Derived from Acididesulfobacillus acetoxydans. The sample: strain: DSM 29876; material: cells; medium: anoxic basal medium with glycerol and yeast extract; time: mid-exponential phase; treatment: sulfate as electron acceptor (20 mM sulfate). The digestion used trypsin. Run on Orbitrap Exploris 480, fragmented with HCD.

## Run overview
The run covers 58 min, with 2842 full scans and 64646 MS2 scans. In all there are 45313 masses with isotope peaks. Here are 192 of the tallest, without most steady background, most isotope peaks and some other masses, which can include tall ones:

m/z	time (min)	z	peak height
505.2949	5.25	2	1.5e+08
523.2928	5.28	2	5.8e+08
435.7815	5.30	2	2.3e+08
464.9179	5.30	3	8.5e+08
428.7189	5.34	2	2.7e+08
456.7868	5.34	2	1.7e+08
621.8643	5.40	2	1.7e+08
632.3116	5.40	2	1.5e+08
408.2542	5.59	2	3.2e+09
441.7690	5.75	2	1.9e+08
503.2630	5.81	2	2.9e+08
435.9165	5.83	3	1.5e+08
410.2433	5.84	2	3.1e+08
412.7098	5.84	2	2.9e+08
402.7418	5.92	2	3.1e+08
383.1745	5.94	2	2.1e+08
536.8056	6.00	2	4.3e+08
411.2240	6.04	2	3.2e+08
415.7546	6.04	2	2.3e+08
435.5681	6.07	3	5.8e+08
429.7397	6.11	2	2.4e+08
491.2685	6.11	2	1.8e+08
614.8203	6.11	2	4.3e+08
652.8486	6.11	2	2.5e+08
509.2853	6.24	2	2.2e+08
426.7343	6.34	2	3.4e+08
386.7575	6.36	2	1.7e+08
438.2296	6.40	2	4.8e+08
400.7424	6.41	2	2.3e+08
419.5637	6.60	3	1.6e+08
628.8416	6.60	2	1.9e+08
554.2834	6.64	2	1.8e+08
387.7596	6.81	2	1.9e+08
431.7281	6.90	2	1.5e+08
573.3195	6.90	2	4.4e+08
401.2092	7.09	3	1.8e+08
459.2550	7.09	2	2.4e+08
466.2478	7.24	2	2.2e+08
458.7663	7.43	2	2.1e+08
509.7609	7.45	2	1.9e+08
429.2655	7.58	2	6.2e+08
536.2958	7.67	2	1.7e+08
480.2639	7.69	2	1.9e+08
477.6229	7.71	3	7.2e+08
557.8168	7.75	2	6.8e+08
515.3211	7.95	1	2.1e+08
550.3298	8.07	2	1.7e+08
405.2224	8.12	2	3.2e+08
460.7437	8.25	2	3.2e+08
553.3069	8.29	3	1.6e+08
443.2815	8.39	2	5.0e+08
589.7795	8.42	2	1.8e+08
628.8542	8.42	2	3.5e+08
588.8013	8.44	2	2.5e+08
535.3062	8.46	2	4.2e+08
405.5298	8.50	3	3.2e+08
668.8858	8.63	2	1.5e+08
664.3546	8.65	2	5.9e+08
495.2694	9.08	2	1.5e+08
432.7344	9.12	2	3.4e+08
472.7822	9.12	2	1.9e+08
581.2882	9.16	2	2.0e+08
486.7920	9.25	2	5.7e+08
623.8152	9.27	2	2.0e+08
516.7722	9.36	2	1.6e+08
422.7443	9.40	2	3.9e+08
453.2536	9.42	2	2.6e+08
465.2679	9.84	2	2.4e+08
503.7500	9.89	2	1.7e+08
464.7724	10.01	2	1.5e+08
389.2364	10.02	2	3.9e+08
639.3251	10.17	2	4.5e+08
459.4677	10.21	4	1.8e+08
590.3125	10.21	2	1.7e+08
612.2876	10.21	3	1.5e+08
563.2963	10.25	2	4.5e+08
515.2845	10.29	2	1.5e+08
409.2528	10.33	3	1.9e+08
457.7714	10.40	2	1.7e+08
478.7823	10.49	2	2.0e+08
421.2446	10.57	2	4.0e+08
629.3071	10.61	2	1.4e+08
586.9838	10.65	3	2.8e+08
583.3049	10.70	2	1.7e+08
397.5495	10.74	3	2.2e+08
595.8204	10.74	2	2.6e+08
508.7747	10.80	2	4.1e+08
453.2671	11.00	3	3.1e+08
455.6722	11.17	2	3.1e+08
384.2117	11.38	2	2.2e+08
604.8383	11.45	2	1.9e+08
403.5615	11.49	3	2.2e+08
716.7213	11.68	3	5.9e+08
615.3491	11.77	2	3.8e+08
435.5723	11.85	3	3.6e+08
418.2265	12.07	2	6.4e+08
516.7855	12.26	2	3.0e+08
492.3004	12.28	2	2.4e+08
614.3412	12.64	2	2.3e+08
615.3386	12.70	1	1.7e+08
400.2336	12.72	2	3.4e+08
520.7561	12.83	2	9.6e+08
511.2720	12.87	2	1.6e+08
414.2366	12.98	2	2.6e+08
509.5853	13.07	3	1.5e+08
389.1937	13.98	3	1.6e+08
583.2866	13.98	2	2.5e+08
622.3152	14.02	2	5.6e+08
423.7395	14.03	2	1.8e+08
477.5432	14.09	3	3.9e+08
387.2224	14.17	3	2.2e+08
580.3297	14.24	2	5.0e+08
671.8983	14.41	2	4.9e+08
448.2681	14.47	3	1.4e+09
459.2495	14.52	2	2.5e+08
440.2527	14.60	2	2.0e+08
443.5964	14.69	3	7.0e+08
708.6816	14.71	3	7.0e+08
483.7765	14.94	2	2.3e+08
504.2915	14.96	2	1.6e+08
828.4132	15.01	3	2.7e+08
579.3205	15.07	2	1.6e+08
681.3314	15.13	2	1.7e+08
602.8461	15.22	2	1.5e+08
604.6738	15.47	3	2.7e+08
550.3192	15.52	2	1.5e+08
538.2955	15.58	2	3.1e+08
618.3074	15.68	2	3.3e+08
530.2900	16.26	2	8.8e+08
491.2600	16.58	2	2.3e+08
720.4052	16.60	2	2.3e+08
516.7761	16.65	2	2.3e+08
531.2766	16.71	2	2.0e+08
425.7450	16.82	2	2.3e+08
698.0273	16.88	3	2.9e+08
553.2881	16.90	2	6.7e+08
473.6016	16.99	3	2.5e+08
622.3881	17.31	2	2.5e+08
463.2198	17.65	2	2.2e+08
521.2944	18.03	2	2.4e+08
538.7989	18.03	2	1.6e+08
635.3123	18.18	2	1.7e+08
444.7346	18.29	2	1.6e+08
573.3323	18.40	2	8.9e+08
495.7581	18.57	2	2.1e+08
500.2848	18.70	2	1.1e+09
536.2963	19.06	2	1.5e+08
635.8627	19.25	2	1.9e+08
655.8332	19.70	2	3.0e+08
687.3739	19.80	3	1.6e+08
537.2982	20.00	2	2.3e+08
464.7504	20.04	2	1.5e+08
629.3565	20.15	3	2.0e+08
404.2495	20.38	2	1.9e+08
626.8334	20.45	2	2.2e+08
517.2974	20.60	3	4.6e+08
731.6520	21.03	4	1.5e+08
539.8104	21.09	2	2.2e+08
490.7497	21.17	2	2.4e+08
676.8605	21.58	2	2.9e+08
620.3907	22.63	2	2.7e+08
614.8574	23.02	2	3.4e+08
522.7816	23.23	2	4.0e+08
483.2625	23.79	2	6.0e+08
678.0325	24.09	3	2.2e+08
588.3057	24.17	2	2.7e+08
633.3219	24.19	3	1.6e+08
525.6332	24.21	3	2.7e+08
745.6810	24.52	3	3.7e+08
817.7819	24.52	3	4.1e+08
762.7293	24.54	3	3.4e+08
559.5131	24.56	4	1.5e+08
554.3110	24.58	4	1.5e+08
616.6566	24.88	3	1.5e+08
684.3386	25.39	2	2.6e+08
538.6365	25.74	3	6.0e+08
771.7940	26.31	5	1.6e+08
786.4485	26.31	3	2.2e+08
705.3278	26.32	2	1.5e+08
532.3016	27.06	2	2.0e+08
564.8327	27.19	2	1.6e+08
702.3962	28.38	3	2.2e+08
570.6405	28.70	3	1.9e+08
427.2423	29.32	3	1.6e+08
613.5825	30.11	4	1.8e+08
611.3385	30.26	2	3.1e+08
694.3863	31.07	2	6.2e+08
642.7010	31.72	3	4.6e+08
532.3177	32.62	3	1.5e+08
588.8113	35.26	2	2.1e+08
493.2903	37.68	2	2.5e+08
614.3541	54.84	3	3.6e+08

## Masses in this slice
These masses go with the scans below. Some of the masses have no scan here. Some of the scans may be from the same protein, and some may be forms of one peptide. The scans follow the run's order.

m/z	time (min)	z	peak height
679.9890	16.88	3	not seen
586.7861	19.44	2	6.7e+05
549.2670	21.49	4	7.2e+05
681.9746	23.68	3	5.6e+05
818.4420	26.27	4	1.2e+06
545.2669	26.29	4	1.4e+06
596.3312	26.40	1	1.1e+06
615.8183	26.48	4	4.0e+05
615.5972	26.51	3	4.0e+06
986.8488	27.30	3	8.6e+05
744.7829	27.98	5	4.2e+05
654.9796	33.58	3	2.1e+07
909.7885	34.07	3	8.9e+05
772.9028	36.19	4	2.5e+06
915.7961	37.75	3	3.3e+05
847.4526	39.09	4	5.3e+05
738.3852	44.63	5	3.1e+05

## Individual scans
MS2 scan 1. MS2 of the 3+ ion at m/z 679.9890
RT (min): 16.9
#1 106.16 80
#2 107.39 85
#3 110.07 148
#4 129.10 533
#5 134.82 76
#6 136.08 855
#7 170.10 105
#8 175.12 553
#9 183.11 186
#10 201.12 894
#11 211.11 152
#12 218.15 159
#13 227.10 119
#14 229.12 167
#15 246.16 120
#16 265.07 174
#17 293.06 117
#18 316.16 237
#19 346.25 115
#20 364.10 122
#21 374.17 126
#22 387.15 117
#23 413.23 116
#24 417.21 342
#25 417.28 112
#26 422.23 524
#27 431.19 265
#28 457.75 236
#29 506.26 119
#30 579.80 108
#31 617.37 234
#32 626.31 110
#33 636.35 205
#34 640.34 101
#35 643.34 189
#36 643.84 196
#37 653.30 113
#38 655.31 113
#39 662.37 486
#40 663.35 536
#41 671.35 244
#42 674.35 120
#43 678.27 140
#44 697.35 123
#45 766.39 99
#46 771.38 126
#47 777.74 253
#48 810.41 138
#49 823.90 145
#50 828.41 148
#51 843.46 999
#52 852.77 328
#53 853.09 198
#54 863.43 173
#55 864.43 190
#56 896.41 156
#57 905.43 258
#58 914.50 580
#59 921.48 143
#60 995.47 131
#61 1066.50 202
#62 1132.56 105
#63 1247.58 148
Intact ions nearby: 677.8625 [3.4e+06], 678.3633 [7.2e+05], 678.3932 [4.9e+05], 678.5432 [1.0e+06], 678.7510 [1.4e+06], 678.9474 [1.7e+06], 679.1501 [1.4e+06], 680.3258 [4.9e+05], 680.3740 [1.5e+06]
Interpretation: EVYGADGVDW(diox)APEAEAKAK [90%]
Fragment matches: [(129.10, "y1-H2O"), (136.08, "imm. Y"), (201.12, "a2"), (211.11, "b2-H2O"), (218.15, "y2"), (227.10, "internal-PE"), (229.12, "b2"), (346.25, "y3"), (374.17, "b3-H2O"), (387.15, "internal-DGVD"), (413.23, "y8-H2O²⁺"), (417.28, "y4"), (422.23, "y8²⁺"), (431.19, "b4-H2O"), (457.75, "y9²⁺"), (617.37, "y6"), (843.46, "y8"), (896.41, "y17-H2O²⁺"), (905.43, "y17²⁺"), (914.50, "y9"), (1132.56, "y10"), (1247.58, "y11")]

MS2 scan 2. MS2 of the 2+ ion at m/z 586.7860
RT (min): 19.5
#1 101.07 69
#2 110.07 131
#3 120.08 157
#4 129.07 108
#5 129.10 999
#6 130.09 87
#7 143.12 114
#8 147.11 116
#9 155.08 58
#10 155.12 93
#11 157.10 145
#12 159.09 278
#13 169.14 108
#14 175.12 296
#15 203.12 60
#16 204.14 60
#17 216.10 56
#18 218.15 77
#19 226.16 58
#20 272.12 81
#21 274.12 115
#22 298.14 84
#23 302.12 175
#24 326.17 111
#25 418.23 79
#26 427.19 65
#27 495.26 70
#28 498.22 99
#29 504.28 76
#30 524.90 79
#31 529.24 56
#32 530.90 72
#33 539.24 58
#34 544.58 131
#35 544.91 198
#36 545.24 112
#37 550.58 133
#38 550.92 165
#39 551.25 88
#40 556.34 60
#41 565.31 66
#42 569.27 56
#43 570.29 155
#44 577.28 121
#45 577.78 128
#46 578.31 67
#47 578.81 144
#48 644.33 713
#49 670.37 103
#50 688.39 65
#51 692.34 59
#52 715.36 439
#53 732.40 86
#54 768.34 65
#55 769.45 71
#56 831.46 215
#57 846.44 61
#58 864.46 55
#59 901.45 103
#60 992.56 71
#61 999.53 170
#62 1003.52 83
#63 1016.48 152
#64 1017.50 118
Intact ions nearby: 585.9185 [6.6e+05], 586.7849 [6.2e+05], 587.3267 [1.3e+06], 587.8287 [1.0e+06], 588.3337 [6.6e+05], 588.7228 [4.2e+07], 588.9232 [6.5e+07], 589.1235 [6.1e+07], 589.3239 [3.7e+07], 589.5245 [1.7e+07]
Interpretation: GVDWAPEAEAK [99%]
Fragment matches: [(129.10, "a2"), (130.09, "y1-NH3"), (147.11, "y1"), (157.10, "b2"), (159.09, "imm. W"), (218.15, "y2"), (272.12, "b3"), (274.12, "internal-DW-CO"), (298.14, "internal-APE"), (302.12, "internal-DW"), (418.23, "y4"), (427.19, "internal-PEAE"), (498.22, "internal-PEAEA"), (529.24, "b5"), (577.78, "precursor-H2O²⁺"), (644.33, "y6"), (715.36, "y7"), (901.45, "y8"), (1016.48, "y9")]

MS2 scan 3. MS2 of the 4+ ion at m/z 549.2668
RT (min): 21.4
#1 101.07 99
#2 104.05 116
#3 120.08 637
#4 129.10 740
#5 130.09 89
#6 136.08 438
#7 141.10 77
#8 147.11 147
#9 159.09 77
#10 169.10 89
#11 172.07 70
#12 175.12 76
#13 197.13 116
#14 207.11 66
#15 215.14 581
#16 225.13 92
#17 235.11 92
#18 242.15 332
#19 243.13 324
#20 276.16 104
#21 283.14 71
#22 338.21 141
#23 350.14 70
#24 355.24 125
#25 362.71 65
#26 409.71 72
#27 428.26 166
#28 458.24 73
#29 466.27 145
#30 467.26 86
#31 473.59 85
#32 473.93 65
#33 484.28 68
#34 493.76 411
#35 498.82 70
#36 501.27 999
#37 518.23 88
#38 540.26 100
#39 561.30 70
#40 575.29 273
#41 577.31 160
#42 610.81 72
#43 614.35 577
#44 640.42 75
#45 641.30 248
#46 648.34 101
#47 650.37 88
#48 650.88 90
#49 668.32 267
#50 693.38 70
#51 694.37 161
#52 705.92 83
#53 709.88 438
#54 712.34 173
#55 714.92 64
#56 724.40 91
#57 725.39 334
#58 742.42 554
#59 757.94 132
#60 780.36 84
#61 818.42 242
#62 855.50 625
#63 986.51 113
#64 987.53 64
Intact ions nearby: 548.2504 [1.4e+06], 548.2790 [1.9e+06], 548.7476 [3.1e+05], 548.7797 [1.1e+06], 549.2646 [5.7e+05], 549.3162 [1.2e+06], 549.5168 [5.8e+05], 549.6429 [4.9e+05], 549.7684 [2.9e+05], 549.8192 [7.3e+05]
Interpretation: AKRFEADPAYADFATM(ox)M(ox)VK [99%]
Fragment matches: [(104.05, "imm. M"), (120.08, "imm. F"), (129.10, "y1-H2O"), (130.09, "y1-NH3"), (136.08, "imm. Y"), (147.11, "y1"), (350.14, "internal-YAD"), (409.71, "b7²⁺"), (458.24, "b8²⁺"), (493.76, "b9²⁺"), (518.23, "internal-PAYAD"), (575.29, "b10²⁺"), (577.31, "y5-CH4SO"), (610.81, "b11²⁺"), (641.30, "y5"), (648.34, "y6-CH4SO"), (668.32, "b12²⁺"), (712.34, "y6"), (818.42, "b7"), (986.51, "b9")]

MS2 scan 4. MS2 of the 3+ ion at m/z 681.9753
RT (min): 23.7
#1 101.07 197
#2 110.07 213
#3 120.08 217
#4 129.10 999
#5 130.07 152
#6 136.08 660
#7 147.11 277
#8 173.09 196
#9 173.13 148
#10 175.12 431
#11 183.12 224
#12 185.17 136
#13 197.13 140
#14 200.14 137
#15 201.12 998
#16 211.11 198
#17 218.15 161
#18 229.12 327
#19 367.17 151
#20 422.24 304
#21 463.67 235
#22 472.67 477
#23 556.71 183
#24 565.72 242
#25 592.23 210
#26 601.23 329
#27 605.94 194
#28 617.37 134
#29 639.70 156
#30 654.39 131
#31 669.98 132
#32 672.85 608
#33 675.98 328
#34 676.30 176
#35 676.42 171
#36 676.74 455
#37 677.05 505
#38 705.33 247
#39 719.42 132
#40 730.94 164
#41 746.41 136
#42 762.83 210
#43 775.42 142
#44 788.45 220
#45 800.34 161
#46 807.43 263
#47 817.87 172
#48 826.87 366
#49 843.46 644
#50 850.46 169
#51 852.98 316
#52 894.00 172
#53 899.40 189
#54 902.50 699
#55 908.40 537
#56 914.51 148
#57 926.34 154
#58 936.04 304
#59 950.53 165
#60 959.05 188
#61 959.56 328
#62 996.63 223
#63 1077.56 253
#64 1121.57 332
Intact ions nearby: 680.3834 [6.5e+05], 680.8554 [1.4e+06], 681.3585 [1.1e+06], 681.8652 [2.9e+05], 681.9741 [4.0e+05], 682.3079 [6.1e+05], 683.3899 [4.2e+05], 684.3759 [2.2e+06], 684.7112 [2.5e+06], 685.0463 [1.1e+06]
Compared with scan 1, this peptide measures about 5.96 Da heavier. The peaks in common include that scan's b2, y2, y6, y8, y8²⁺ and y9. Moved by the same mass, divided by the ion's charge: that scan's y17²⁺ to 908.40.
Interpretation: EVYGADGVDWAPEAEAKAK with a calcium ion in place of two protons (+37.947 Da) (unlocalised) [90%]
Fragment matches: [(129.10, "y1-H2O"), (136.08, "imm. Y"), (147.11, "y1"), (200.14, "y2-H2O"), (201.12, "a2"), (211.11, "b2-H2O"), (218.15, "y2"), (229.12, "b2"), (422.24, "y8²⁺"), (605.94, "y17³⁺"), (617.37, "y6"), (675.98, "precursor-H2O³⁺"), (676.30, "precursor-NH3³⁺"), (705.33, "y13²⁺"), (746.41, "y7"), (762.83, "y14²⁺"), (817.87, "y16-H2O²⁺"), (826.87, "y16²⁺"), (843.46, "y8"), (899.40, "y17-H2O²⁺"), (908.40, "y17²⁺"), (914.51, "y9"), (926.34, "b9-H2O")]

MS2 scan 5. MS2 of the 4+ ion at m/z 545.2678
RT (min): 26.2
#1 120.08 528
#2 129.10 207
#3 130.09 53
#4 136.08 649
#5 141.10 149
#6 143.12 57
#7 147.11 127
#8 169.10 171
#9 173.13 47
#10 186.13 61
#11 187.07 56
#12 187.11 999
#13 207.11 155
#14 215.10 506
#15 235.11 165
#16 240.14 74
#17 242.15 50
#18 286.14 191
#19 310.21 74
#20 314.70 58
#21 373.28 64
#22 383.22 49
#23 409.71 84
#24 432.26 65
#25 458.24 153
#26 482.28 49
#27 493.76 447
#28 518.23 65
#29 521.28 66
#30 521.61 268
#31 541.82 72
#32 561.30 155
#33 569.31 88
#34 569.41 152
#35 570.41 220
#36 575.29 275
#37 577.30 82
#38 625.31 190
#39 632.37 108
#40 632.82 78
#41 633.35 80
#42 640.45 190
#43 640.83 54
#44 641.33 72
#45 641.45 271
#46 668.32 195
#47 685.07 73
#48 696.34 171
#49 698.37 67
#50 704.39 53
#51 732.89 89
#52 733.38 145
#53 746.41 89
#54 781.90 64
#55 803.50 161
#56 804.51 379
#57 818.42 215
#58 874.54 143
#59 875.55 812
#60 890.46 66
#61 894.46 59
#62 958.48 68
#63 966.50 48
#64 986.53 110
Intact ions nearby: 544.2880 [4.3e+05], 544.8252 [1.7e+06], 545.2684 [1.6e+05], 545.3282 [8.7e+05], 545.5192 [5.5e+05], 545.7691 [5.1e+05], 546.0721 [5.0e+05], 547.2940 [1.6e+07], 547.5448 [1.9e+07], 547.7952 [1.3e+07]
Interpretation: AKRFEADPAYADFATMM(ox)VK [50%]; alternatively AKRFEADPAYADFATM(ox)MVK [40%]
Too few site-determining ions to place the modification firmly.
Fragment matches (best match): [(120.08, "imm. F"), (129.10, "y1-H2O"), (130.09, "y1-NH3"), (136.08, "imm. Y"), (147.11, "y1"), (409.71, "b7²⁺"), (458.24, "b8²⁺"), (493.76, "b9²⁺"), (518.23, "internal-PAYAD"), (561.30, "y5-CH4SO"), (575.29, "b10²⁺"), (625.31, "y5"), (668.32, "b12²⁺"), (696.34, "y6"), (818.42, "b7"), (986.53, "b9")]
Probable second peptide in the scan: DVAYAPVILK [z=2] - b2 215.10, b3 286.14, y3 373.28, y5 569.41, y7 803.50, y8 874.54

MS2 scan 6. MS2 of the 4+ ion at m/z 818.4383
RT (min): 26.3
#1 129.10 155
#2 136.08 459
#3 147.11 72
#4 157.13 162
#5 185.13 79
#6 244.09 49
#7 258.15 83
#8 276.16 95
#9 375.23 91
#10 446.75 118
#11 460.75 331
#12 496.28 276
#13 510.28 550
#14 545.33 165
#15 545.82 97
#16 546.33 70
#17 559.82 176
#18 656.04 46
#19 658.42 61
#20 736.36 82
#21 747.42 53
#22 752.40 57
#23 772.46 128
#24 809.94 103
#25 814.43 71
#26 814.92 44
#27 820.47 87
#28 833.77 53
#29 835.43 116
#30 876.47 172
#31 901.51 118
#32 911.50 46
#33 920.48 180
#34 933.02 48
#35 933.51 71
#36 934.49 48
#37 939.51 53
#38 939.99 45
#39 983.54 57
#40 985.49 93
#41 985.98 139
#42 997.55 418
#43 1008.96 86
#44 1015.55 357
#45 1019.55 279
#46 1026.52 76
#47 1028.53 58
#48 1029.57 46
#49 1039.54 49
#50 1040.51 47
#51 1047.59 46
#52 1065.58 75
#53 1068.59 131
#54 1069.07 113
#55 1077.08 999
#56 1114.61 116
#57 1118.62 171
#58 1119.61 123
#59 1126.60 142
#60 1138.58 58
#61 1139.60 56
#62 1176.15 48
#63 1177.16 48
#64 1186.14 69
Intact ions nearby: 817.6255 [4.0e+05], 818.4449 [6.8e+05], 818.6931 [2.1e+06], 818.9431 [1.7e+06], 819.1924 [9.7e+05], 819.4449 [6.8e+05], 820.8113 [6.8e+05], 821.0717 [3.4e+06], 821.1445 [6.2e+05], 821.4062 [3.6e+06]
Interpretation: ALKMHGGGPAVVPGRPIPEEYVNENLGLVEK [99%]
Fragment matches: [(129.10, "y1-H2O"), (136.08, "imm. Y"), (147.11, "y1"), (157.13, "a2"), (185.13, "b2"), (244.09, "internal-NE"), (258.15, "y2-H2O"), (276.16, "y2"), (375.23, "y3"), (460.75, "b10²⁺"), (510.28, "b11²⁺"), (545.33, "y5"), (559.82, "b12²⁺"), (658.42, "y6"), (752.40, "b8"), (772.46, "y7"), (833.77, "b24³⁺"), (901.51, "y8"), (920.48, "b10"), (933.02, "b19²⁺"), (997.55, "b20²⁺"), (1015.55, "y9"), (1019.55, "b11"), (1077.08, "y19²⁺"), (1114.61, "y10"), (1118.62, "b12"), (1119.61, "b22-H2O²⁺"), (1126.60, "y20²⁺"), (1176.15, "y21²⁺")]

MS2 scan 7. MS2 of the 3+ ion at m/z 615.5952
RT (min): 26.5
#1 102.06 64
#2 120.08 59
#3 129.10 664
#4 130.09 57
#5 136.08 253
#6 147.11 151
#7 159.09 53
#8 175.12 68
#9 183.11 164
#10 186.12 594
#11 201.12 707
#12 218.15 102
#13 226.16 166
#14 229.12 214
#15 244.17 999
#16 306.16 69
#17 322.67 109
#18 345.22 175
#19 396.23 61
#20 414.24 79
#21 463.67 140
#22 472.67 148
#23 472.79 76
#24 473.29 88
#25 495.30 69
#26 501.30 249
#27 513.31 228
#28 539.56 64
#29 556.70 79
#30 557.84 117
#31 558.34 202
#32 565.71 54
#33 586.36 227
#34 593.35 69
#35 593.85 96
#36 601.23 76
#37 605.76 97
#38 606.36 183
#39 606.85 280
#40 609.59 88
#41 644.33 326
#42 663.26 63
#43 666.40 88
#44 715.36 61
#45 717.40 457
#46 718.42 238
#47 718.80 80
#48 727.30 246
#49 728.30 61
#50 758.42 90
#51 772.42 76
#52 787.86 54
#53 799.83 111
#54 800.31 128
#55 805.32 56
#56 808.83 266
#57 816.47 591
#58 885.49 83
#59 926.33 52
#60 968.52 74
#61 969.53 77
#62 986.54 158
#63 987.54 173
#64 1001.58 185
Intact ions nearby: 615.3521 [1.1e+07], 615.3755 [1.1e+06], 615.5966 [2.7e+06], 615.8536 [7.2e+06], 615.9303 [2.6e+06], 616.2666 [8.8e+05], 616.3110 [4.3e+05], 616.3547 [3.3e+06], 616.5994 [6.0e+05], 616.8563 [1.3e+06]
Relative to scan 4, the neutral mass is about 199.14 Da lighter. Shared peaks include scan 4's b2, y1 and y2. Shifted by that mass, divided by the ion's charge: that scan's y8 to 644.33 (y6 here), y8²⁺ to 322.67 (y6²⁺ here), y9 to 715.36 (y7 here), y13²⁺ to 605.76 (y11²⁺ here), y16²⁺ to 727.30 (y14²⁺ here).
Interpretation: EVYGADGVDWAPEAEAK plus a calcium ion in place of two protons (+37.947 Da), site not determined [90%]
Fragment matches: [(102.06, "a1"), (129.10, "y1-H2O"), (130.09, "y1-NH3"), (136.08, "imm. Y"), (147.11, "y1"), (159.09, "imm. W"), (201.12, "a2"), (218.15, "y2"), (229.12, "b2"), (322.67, "y6²⁺"), (539.56, "y15³⁺"), (605.76, "y11²⁺"), (609.59, "precursor-H2O³⁺"), (644.33, "y6"), (715.36, "y7"), (727.30, "y14²⁺"), (799.83, "y15-H2O²⁺"), (800.31, "y15-NH3²⁺"), (808.83, "y15²⁺"), (926.33, "b9-H2O")]

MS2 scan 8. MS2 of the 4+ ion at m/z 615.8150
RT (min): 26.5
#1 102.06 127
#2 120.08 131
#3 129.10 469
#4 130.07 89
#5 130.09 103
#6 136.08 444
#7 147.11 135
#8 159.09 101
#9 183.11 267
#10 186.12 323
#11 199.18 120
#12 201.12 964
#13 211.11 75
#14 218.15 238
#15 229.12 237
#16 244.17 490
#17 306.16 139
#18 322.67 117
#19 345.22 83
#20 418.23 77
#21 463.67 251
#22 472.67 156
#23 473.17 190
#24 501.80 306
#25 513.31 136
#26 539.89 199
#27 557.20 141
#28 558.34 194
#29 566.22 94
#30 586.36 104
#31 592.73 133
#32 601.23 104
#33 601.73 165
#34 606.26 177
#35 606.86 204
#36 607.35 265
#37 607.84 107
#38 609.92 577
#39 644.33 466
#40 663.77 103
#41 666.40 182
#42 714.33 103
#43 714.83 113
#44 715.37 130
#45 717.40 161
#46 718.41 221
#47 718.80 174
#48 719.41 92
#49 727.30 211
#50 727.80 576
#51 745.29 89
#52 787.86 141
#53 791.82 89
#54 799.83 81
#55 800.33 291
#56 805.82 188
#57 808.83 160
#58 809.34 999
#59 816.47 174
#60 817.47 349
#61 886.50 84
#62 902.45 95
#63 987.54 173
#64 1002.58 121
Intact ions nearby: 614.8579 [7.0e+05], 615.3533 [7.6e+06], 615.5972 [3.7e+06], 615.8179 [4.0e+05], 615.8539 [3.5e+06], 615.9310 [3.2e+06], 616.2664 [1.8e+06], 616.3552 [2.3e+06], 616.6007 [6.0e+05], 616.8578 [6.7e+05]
Against scan 2, this peptide measures about 1287.67 Da heavier. Shared peaks include scan 2's y1, y2, y4, y6 and y7.
Interpretation: VDLVAREVYGADGVDWAPEAEAK [60%]
Fragment matches: [(102.06, "imm. E"), (129.10, "y1-H2O"), (130.09, "y1-NH3"), (136.08, "imm. Y"), (147.11, "y1"), (159.09, "imm. W"), (201.12, "y2-NH3"), (218.15, "y2"), (322.67, "y6²⁺"), (418.23, "y4"), (644.33, "y6"), (715.37, "y7")]
Probable second peptide in the scan: DLGKVMGALTPK [z=2] - b2 229.12, y2 244.17, y3 345.22, b5 513.31, y6 586.36, y7 717.40, y8 816.47

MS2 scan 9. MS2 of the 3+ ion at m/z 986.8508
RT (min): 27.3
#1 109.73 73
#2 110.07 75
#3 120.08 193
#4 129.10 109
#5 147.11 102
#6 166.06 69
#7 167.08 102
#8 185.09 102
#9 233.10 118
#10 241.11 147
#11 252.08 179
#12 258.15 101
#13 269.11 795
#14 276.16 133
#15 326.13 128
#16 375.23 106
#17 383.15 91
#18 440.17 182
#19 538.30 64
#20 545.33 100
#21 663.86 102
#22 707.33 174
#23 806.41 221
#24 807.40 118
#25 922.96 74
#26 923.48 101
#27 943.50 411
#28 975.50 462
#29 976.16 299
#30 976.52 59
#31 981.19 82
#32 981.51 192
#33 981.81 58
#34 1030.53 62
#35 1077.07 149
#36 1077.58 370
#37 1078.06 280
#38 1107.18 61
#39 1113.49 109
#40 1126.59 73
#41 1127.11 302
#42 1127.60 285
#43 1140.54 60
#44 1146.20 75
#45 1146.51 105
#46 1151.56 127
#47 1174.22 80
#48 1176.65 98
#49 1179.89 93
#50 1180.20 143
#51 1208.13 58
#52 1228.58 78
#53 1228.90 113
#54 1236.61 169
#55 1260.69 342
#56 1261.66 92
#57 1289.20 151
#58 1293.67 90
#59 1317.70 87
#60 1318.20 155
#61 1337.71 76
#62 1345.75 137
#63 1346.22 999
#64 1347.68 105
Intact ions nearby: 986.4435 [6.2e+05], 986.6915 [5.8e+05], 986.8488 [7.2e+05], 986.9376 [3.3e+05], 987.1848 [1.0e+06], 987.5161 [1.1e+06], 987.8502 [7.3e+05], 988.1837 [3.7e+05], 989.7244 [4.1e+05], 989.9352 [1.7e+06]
Relative to scan 6, the neutral mass is about 312.19 Da lighter. The peaks in common include scan 6's y1, y2, y3, y5 and y19²⁺.
Interpretation: MHGGGPAVVPGRPIPEEYVNENLGLVEK [90%]
Fragment matches: [(110.07, "imm. H"), (129.10, "y1-H2O"), (147.11, "y1"), (241.11, "a2"), (258.15, "y2-H2O"), (269.11, "b2"), (276.16, "y2"), (326.13, "b3"), (375.23, "y3"), (383.15, "b4"), (440.17, "b5"), (545.33, "y5"), (663.86, "b14²⁺"), (707.33, "b8"), (806.41, "b9"), (922.96, "b18²⁺"), (1077.07, "y19²⁺"), (1077.58, "y19²⁺ iso1")]

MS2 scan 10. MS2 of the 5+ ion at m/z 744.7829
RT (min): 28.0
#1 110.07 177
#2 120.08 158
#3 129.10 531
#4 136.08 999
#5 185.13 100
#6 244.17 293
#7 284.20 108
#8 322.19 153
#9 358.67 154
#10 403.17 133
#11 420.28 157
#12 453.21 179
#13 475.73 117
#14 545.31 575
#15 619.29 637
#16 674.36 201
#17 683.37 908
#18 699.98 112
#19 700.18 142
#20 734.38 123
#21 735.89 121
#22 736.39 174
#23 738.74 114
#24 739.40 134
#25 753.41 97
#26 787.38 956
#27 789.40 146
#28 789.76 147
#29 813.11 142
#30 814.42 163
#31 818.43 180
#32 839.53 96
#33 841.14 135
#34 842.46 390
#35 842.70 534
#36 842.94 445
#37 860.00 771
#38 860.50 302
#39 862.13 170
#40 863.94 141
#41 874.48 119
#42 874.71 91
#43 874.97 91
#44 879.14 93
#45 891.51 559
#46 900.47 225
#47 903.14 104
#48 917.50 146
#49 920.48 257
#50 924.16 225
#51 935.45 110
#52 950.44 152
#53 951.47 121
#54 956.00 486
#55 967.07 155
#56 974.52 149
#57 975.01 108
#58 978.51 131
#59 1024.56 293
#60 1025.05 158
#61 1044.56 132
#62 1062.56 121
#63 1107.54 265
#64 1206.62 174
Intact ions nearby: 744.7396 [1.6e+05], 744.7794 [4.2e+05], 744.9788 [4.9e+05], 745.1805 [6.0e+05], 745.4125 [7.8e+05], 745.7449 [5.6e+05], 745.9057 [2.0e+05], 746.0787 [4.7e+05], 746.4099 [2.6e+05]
Interpretation: RFEADPAYADFATM(ox)M(ox)VKTHLSLTHDPTLKGVPK [90%]
Fragment matches: [(110.07, "imm. H"), (120.08, "imm. F"), (129.10, "y1-H2O"), (136.08, "imm. Y"), (244.17, "y2"), (358.67, "b6²⁺"), (420.28, "y8²⁺"), (475.73, "b8²⁺"), (619.29, "b5"), (787.38, "b7"), (813.11, "y22³⁺"), (839.53, "y8"), (862.13, "y23³⁺"), (900.47, "y24³⁺"), (924.16, "y25³⁺"), (950.44, "b8"), (978.51, "y26³⁺"), (1107.54, "b29³⁺")]

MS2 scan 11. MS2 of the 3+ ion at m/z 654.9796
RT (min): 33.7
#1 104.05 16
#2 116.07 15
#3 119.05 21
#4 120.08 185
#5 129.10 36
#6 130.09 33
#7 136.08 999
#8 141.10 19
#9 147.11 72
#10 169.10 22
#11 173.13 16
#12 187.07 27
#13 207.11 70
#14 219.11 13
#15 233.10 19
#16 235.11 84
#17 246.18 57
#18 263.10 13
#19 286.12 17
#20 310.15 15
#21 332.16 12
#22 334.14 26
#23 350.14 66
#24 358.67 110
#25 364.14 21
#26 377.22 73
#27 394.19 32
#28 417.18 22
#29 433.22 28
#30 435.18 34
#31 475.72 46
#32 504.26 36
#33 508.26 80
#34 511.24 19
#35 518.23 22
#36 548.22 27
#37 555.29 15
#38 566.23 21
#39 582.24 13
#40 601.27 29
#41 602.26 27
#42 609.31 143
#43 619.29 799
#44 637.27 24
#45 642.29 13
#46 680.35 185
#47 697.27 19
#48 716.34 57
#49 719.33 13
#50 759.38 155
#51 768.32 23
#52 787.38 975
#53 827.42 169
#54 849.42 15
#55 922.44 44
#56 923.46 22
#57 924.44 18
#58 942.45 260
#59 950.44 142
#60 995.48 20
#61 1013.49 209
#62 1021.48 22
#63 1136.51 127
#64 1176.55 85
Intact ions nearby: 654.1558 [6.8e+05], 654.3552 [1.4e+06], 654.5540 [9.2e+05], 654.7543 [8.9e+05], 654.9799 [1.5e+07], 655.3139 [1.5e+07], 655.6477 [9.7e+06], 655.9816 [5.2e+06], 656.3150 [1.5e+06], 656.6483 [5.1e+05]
Against scan 10, this peptide measures about 1756.96 Da lighter. Shared peaks include that scan's b5, b6²⁺, b7, b8 and b8²⁺.
Interpretation: RFEADPAYADFATMMVK [99%]
Fragment matches: [(104.05, "imm. M"), (120.08, "imm. F"), (129.10, "y1-H2O"), (130.09, "y1-NH3"), (136.08, "imm. Y"), (141.10, "internal-PA-CO"), (147.11, "y1"), (169.10, "internal-PA"), (187.07, "internal-AD"), (207.11, "internal-AY-CO"), (219.11, "internal-FA"), (233.10, "internal-TM"), (235.11, "internal-AY"), (246.18, "y2"), (310.15, "b5²⁺"), (332.16, "y6-NH3²⁺"), (334.14, "internal-ADF"), (350.14, "internal-YAD"), (358.67, "b6²⁺"), (364.14, "internal-TMM"), (377.22, "y3"), (394.19, "b7²⁺"), (433.22, "b3"), (475.72, "b8²⁺"), (504.26, "b4"), (508.26, "y4"), (511.24, "b9²⁺"), (518.23, "internal-PAYAD"), (601.27, "b5-H2O"), (602.26, "b5-NH3"), (609.31, "y5"), (619.29, "b5"), (642.29, "b11²⁺"), (680.35, "y6"), (716.34, "b6"), (719.33, "b13-H2O²⁺"), (759.38, "a7"), (787.38, "b7"), (827.42, "y7"), (924.44, "y8-H2O"), (942.45, "y8"), (950.44, "b8"), (995.48, "y9-H2O"), (1013.49, "y9"), (1021.48, "b9"), (1136.51, "b10"), (1176.55, "y10")]

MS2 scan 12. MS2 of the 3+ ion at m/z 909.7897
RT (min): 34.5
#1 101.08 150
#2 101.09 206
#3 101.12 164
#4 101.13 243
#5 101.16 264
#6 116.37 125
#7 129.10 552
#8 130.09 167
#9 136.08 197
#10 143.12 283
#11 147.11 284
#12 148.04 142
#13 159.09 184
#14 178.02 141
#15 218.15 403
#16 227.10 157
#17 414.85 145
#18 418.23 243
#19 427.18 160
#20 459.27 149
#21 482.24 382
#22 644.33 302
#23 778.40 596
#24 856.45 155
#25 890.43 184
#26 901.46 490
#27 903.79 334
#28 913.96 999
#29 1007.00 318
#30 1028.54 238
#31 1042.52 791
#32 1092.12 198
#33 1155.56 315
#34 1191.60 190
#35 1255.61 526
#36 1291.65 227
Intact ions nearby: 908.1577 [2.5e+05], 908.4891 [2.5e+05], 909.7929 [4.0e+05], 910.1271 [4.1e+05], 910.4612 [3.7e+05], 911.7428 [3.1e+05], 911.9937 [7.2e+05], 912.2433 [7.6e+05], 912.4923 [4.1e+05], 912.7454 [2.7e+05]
Against scan 2, the neutral mass is about 1554.79 Da heavier. Shared peaks include that scan's y1, y2, y4, y6 and y8.
Interpretation: (pyro)-QRVDLVAREVYGADGVDWAPEAEAK [90%]
Fragment matches: [(129.10, "y1-H2O"), (130.09, "y1-NH3"), (136.08, "imm. Y"), (147.11, "y1"), (159.09, "imm. W"), (218.15, "y2"), (227.10, "internal-PE"), (418.23, "y4"), (482.24, "b4"), (644.33, "y6"), (778.40, "b14²⁺"), (856.45, "b16²⁺"), (901.46, "y8"), (903.79, "precursor-H2O³⁺"), (913.96, "b17²⁺"), (1007.00, "b18²⁺"), (1042.52, "b19²⁺"), (1155.56, "b21²⁺"), (1255.61, "b23²⁺")]

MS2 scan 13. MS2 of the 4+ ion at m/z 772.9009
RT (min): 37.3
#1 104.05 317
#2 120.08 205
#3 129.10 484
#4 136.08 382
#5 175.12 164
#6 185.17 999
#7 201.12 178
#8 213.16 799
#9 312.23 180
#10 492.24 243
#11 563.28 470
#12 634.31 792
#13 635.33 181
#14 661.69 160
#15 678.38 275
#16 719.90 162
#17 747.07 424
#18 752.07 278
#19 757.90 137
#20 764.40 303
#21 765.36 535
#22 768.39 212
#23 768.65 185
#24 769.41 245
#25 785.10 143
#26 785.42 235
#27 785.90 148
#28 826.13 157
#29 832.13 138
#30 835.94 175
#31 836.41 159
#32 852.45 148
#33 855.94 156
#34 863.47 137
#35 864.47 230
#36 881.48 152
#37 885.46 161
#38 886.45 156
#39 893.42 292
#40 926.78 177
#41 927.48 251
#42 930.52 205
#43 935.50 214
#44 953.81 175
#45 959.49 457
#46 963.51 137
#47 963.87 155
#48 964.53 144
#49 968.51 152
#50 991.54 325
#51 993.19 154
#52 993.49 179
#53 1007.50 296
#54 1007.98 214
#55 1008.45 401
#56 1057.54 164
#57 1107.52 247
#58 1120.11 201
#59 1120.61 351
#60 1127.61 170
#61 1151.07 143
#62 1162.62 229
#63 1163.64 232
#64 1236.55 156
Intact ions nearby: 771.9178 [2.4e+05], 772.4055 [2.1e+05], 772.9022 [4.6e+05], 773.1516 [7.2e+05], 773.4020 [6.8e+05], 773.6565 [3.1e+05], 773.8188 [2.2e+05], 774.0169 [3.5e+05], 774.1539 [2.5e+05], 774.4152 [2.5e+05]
Interpretation: IVVAYDKTGKPITTHDLEVDGAMAAWMR [90%]
Fragment matches: [(104.05, "imm. M"), (136.08, "imm. Y"), (175.12, "y1"), (185.17, "a2"), (213.16, "b2"), (312.23, "b3"), (492.24, "y3"), (563.28, "y4"), (634.31, "y5"), (765.36, "y6"), (768.39, "precursor-H2O⁴⁺"), (768.65, "precursor-NH3⁴⁺"), (893.42, "y8"), (959.49, "y26³⁺"), (991.54, "b18²⁺"), (1007.50, "y18²⁺"), (1008.45, "y9"), (1107.52, "y10"), (1162.62, "b22²⁺"), (1236.55, "y11")]

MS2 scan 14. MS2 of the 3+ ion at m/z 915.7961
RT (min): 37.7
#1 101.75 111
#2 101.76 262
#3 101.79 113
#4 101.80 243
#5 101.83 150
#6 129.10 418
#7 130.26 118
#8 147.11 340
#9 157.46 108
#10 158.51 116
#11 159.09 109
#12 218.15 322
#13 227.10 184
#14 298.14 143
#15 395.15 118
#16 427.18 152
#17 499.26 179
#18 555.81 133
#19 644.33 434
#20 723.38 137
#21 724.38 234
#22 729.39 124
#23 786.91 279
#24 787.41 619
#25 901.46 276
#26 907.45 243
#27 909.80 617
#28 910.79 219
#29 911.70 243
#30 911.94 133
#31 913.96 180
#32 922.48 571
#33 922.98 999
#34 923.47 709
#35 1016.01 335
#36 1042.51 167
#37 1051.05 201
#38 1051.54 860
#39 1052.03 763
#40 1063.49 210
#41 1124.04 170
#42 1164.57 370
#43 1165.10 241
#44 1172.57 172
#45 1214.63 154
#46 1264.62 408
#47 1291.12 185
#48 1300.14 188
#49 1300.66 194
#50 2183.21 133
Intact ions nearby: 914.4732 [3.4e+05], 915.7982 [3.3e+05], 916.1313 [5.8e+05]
Interpretation: no confident match

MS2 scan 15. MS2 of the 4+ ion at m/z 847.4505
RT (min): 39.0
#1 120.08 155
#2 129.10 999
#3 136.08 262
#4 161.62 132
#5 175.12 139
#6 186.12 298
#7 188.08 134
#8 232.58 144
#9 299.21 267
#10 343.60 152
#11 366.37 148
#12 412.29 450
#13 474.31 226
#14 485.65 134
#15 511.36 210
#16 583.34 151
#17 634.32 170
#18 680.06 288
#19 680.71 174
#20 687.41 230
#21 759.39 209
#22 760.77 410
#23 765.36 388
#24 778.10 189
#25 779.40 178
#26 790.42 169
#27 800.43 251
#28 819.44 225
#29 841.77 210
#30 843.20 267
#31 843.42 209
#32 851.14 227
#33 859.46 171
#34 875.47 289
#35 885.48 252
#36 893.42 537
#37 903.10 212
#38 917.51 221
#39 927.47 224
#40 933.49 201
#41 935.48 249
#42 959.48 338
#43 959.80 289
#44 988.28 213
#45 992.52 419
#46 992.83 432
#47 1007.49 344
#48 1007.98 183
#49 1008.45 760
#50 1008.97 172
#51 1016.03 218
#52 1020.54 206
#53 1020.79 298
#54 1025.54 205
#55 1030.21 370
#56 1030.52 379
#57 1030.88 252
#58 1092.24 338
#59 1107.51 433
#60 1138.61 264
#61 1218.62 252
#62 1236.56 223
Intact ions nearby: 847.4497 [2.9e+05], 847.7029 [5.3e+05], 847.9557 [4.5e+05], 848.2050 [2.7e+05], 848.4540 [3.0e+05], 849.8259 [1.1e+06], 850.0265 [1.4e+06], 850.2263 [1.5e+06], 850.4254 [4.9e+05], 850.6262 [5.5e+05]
Relative to scan 13, this peptide measures about 298.20 Da heavier. Recurring here: that scan's y5, y6, y8, y9, y10, y11, y18²⁺ and y26³⁺. Moved by the same mass: scan 13's b2 to 511.36 (b5 here).
Interpretation: IGKIVVAYDKTGKPITTHDLEVDGAMAAWMR [90%]
Fragment matches: [(136.08, "imm. Y"), (175.12, "y1"), (186.12, "internal-GK"), (299.21, "b3"), (412.29, "b4"), (511.36, "b5"), (634.32, "y5"), (680.06, "b19³⁺"), (687.41, "b13²⁺"), (760.77, "b21³⁺"), (765.36, "y6"), (843.20, "precursor-NH3⁴⁺"), (851.14, "b24³⁺"), (893.42, "y8"), (959.48, "y26³⁺"), (992.52, "y27³⁺"), (1007.49, "y18²⁺"), (1008.45, "y9"), (1030.21, "y28³⁺"), (1107.51, "y10"), (1236.56, "y11")]

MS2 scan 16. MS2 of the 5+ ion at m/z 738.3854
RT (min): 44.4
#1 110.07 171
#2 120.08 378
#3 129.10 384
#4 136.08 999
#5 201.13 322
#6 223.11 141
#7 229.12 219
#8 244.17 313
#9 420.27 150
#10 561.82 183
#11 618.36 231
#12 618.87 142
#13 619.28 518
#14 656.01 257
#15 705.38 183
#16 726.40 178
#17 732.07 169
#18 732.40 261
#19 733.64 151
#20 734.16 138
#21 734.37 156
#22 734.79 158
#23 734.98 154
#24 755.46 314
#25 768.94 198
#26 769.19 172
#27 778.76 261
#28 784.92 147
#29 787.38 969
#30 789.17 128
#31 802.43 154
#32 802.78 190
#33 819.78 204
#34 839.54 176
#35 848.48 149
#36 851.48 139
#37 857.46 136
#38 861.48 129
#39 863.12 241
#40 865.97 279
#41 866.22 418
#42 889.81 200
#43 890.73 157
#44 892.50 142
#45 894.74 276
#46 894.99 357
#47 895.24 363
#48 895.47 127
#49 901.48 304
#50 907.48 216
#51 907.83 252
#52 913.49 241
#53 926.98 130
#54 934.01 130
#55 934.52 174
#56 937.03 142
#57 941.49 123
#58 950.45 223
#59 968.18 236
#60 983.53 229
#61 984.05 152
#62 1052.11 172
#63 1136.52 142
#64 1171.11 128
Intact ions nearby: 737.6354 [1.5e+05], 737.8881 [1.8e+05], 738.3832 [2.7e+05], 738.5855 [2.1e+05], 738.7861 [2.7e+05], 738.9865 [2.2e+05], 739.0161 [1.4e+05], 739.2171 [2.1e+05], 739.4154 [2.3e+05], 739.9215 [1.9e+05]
Compared with scan 10, the neutral mass is about 31.99 Da lighter. Recurring here: that scan's b5, b7, b8, y2, y8 and y8²⁺. Shifted by that mass, divided by the ion's charge: that scan's y23³⁺ to 851.48, y24³⁺ to 889.81, y25³⁺ to 913.49.
Interpretation: RFEADPAYADFATMMVKTHLSLTHDPTLKGVPK [90%]
Fragment matches: [(110.07, "imm. H"), (120.08, "imm. F"), (129.10, "y1-H2O"), (136.08, "imm. Y"), (244.17, "y2"), (420.27, "y8²⁺"), (619.28, "b5"), (734.79, "precursor-H2O⁵⁺"), (734.98, "precursor-NH3⁵⁺"), (778.76, "y21³⁺"), (787.38, "b7"), (839.54, "y8"), (851.48, "y23³⁺"), (889.81, "y24³⁺"), (913.49, "y25³⁺"), (950.45, "b8"), (1136.52, "b10")]

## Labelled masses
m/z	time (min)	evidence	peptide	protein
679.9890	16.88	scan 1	EVYGADGVDW(diox)APEAEAKAK	fhs
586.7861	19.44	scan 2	GVDWAPEAEAK	fhs
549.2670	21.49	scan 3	AKRFEADPAYADFATM(ox)M(ox)VK	fhs
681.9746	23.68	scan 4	EVYGADGVDWAPEAEAKAK and a calcium ion in place of two protons (+37.947 Da), position not fixed by the fragments	fhs
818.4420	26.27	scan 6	ALKMHGGGPAVVPGRPIPEEYVNENLGLVEK	fhs
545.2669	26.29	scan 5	AKRFEADPAYADFATMM(ox)VK (site uncertain)	fhs
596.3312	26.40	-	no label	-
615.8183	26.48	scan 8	VDLVAREVYGADGVDWAPEAEAK (uncertain)	fhs, if the peptide is right
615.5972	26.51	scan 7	EVYGADGVDWAPEAEAK with a calcium ion in place of two protons (+37.947 Da) (unlocalised)	fhs
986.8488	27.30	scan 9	MHGGGPAVVPGRPIPEEYVNENLGLVEK	fhs
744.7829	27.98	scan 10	RFEADPAYADFATM(ox)M(ox)VKTHLSLTHDPTLKGVPK	fhs
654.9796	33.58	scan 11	RFEADPAYADFATMMVK	fhs
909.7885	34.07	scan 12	(pyro)-QRVDLVAREVYGADGVDWAPEAEAK	fhs
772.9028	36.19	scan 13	IVVAYDKTGKPITTHDLEVDGAMAAWMR	fhs
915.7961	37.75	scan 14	no label	-
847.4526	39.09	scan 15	IGKIVVAYDKTGKPITTHDLEVDGAMAAWMR	fhs
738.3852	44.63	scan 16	RFEADPAYADFATMMVKTHLSLTHDPTLKGVPK	fhs

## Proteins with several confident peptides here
- Scans 1, 2, 3, 4, 5, 6, 7, 9, 10, 11, 12, 13, 15 and 16: 11 peptides of Formate--tetrahydrofolate ligase (fhs, A0A8S0VVP6). These scans cover residues 240-270, 354-384 and 474-533 of its 586 residues. Scan 8 may belong here too.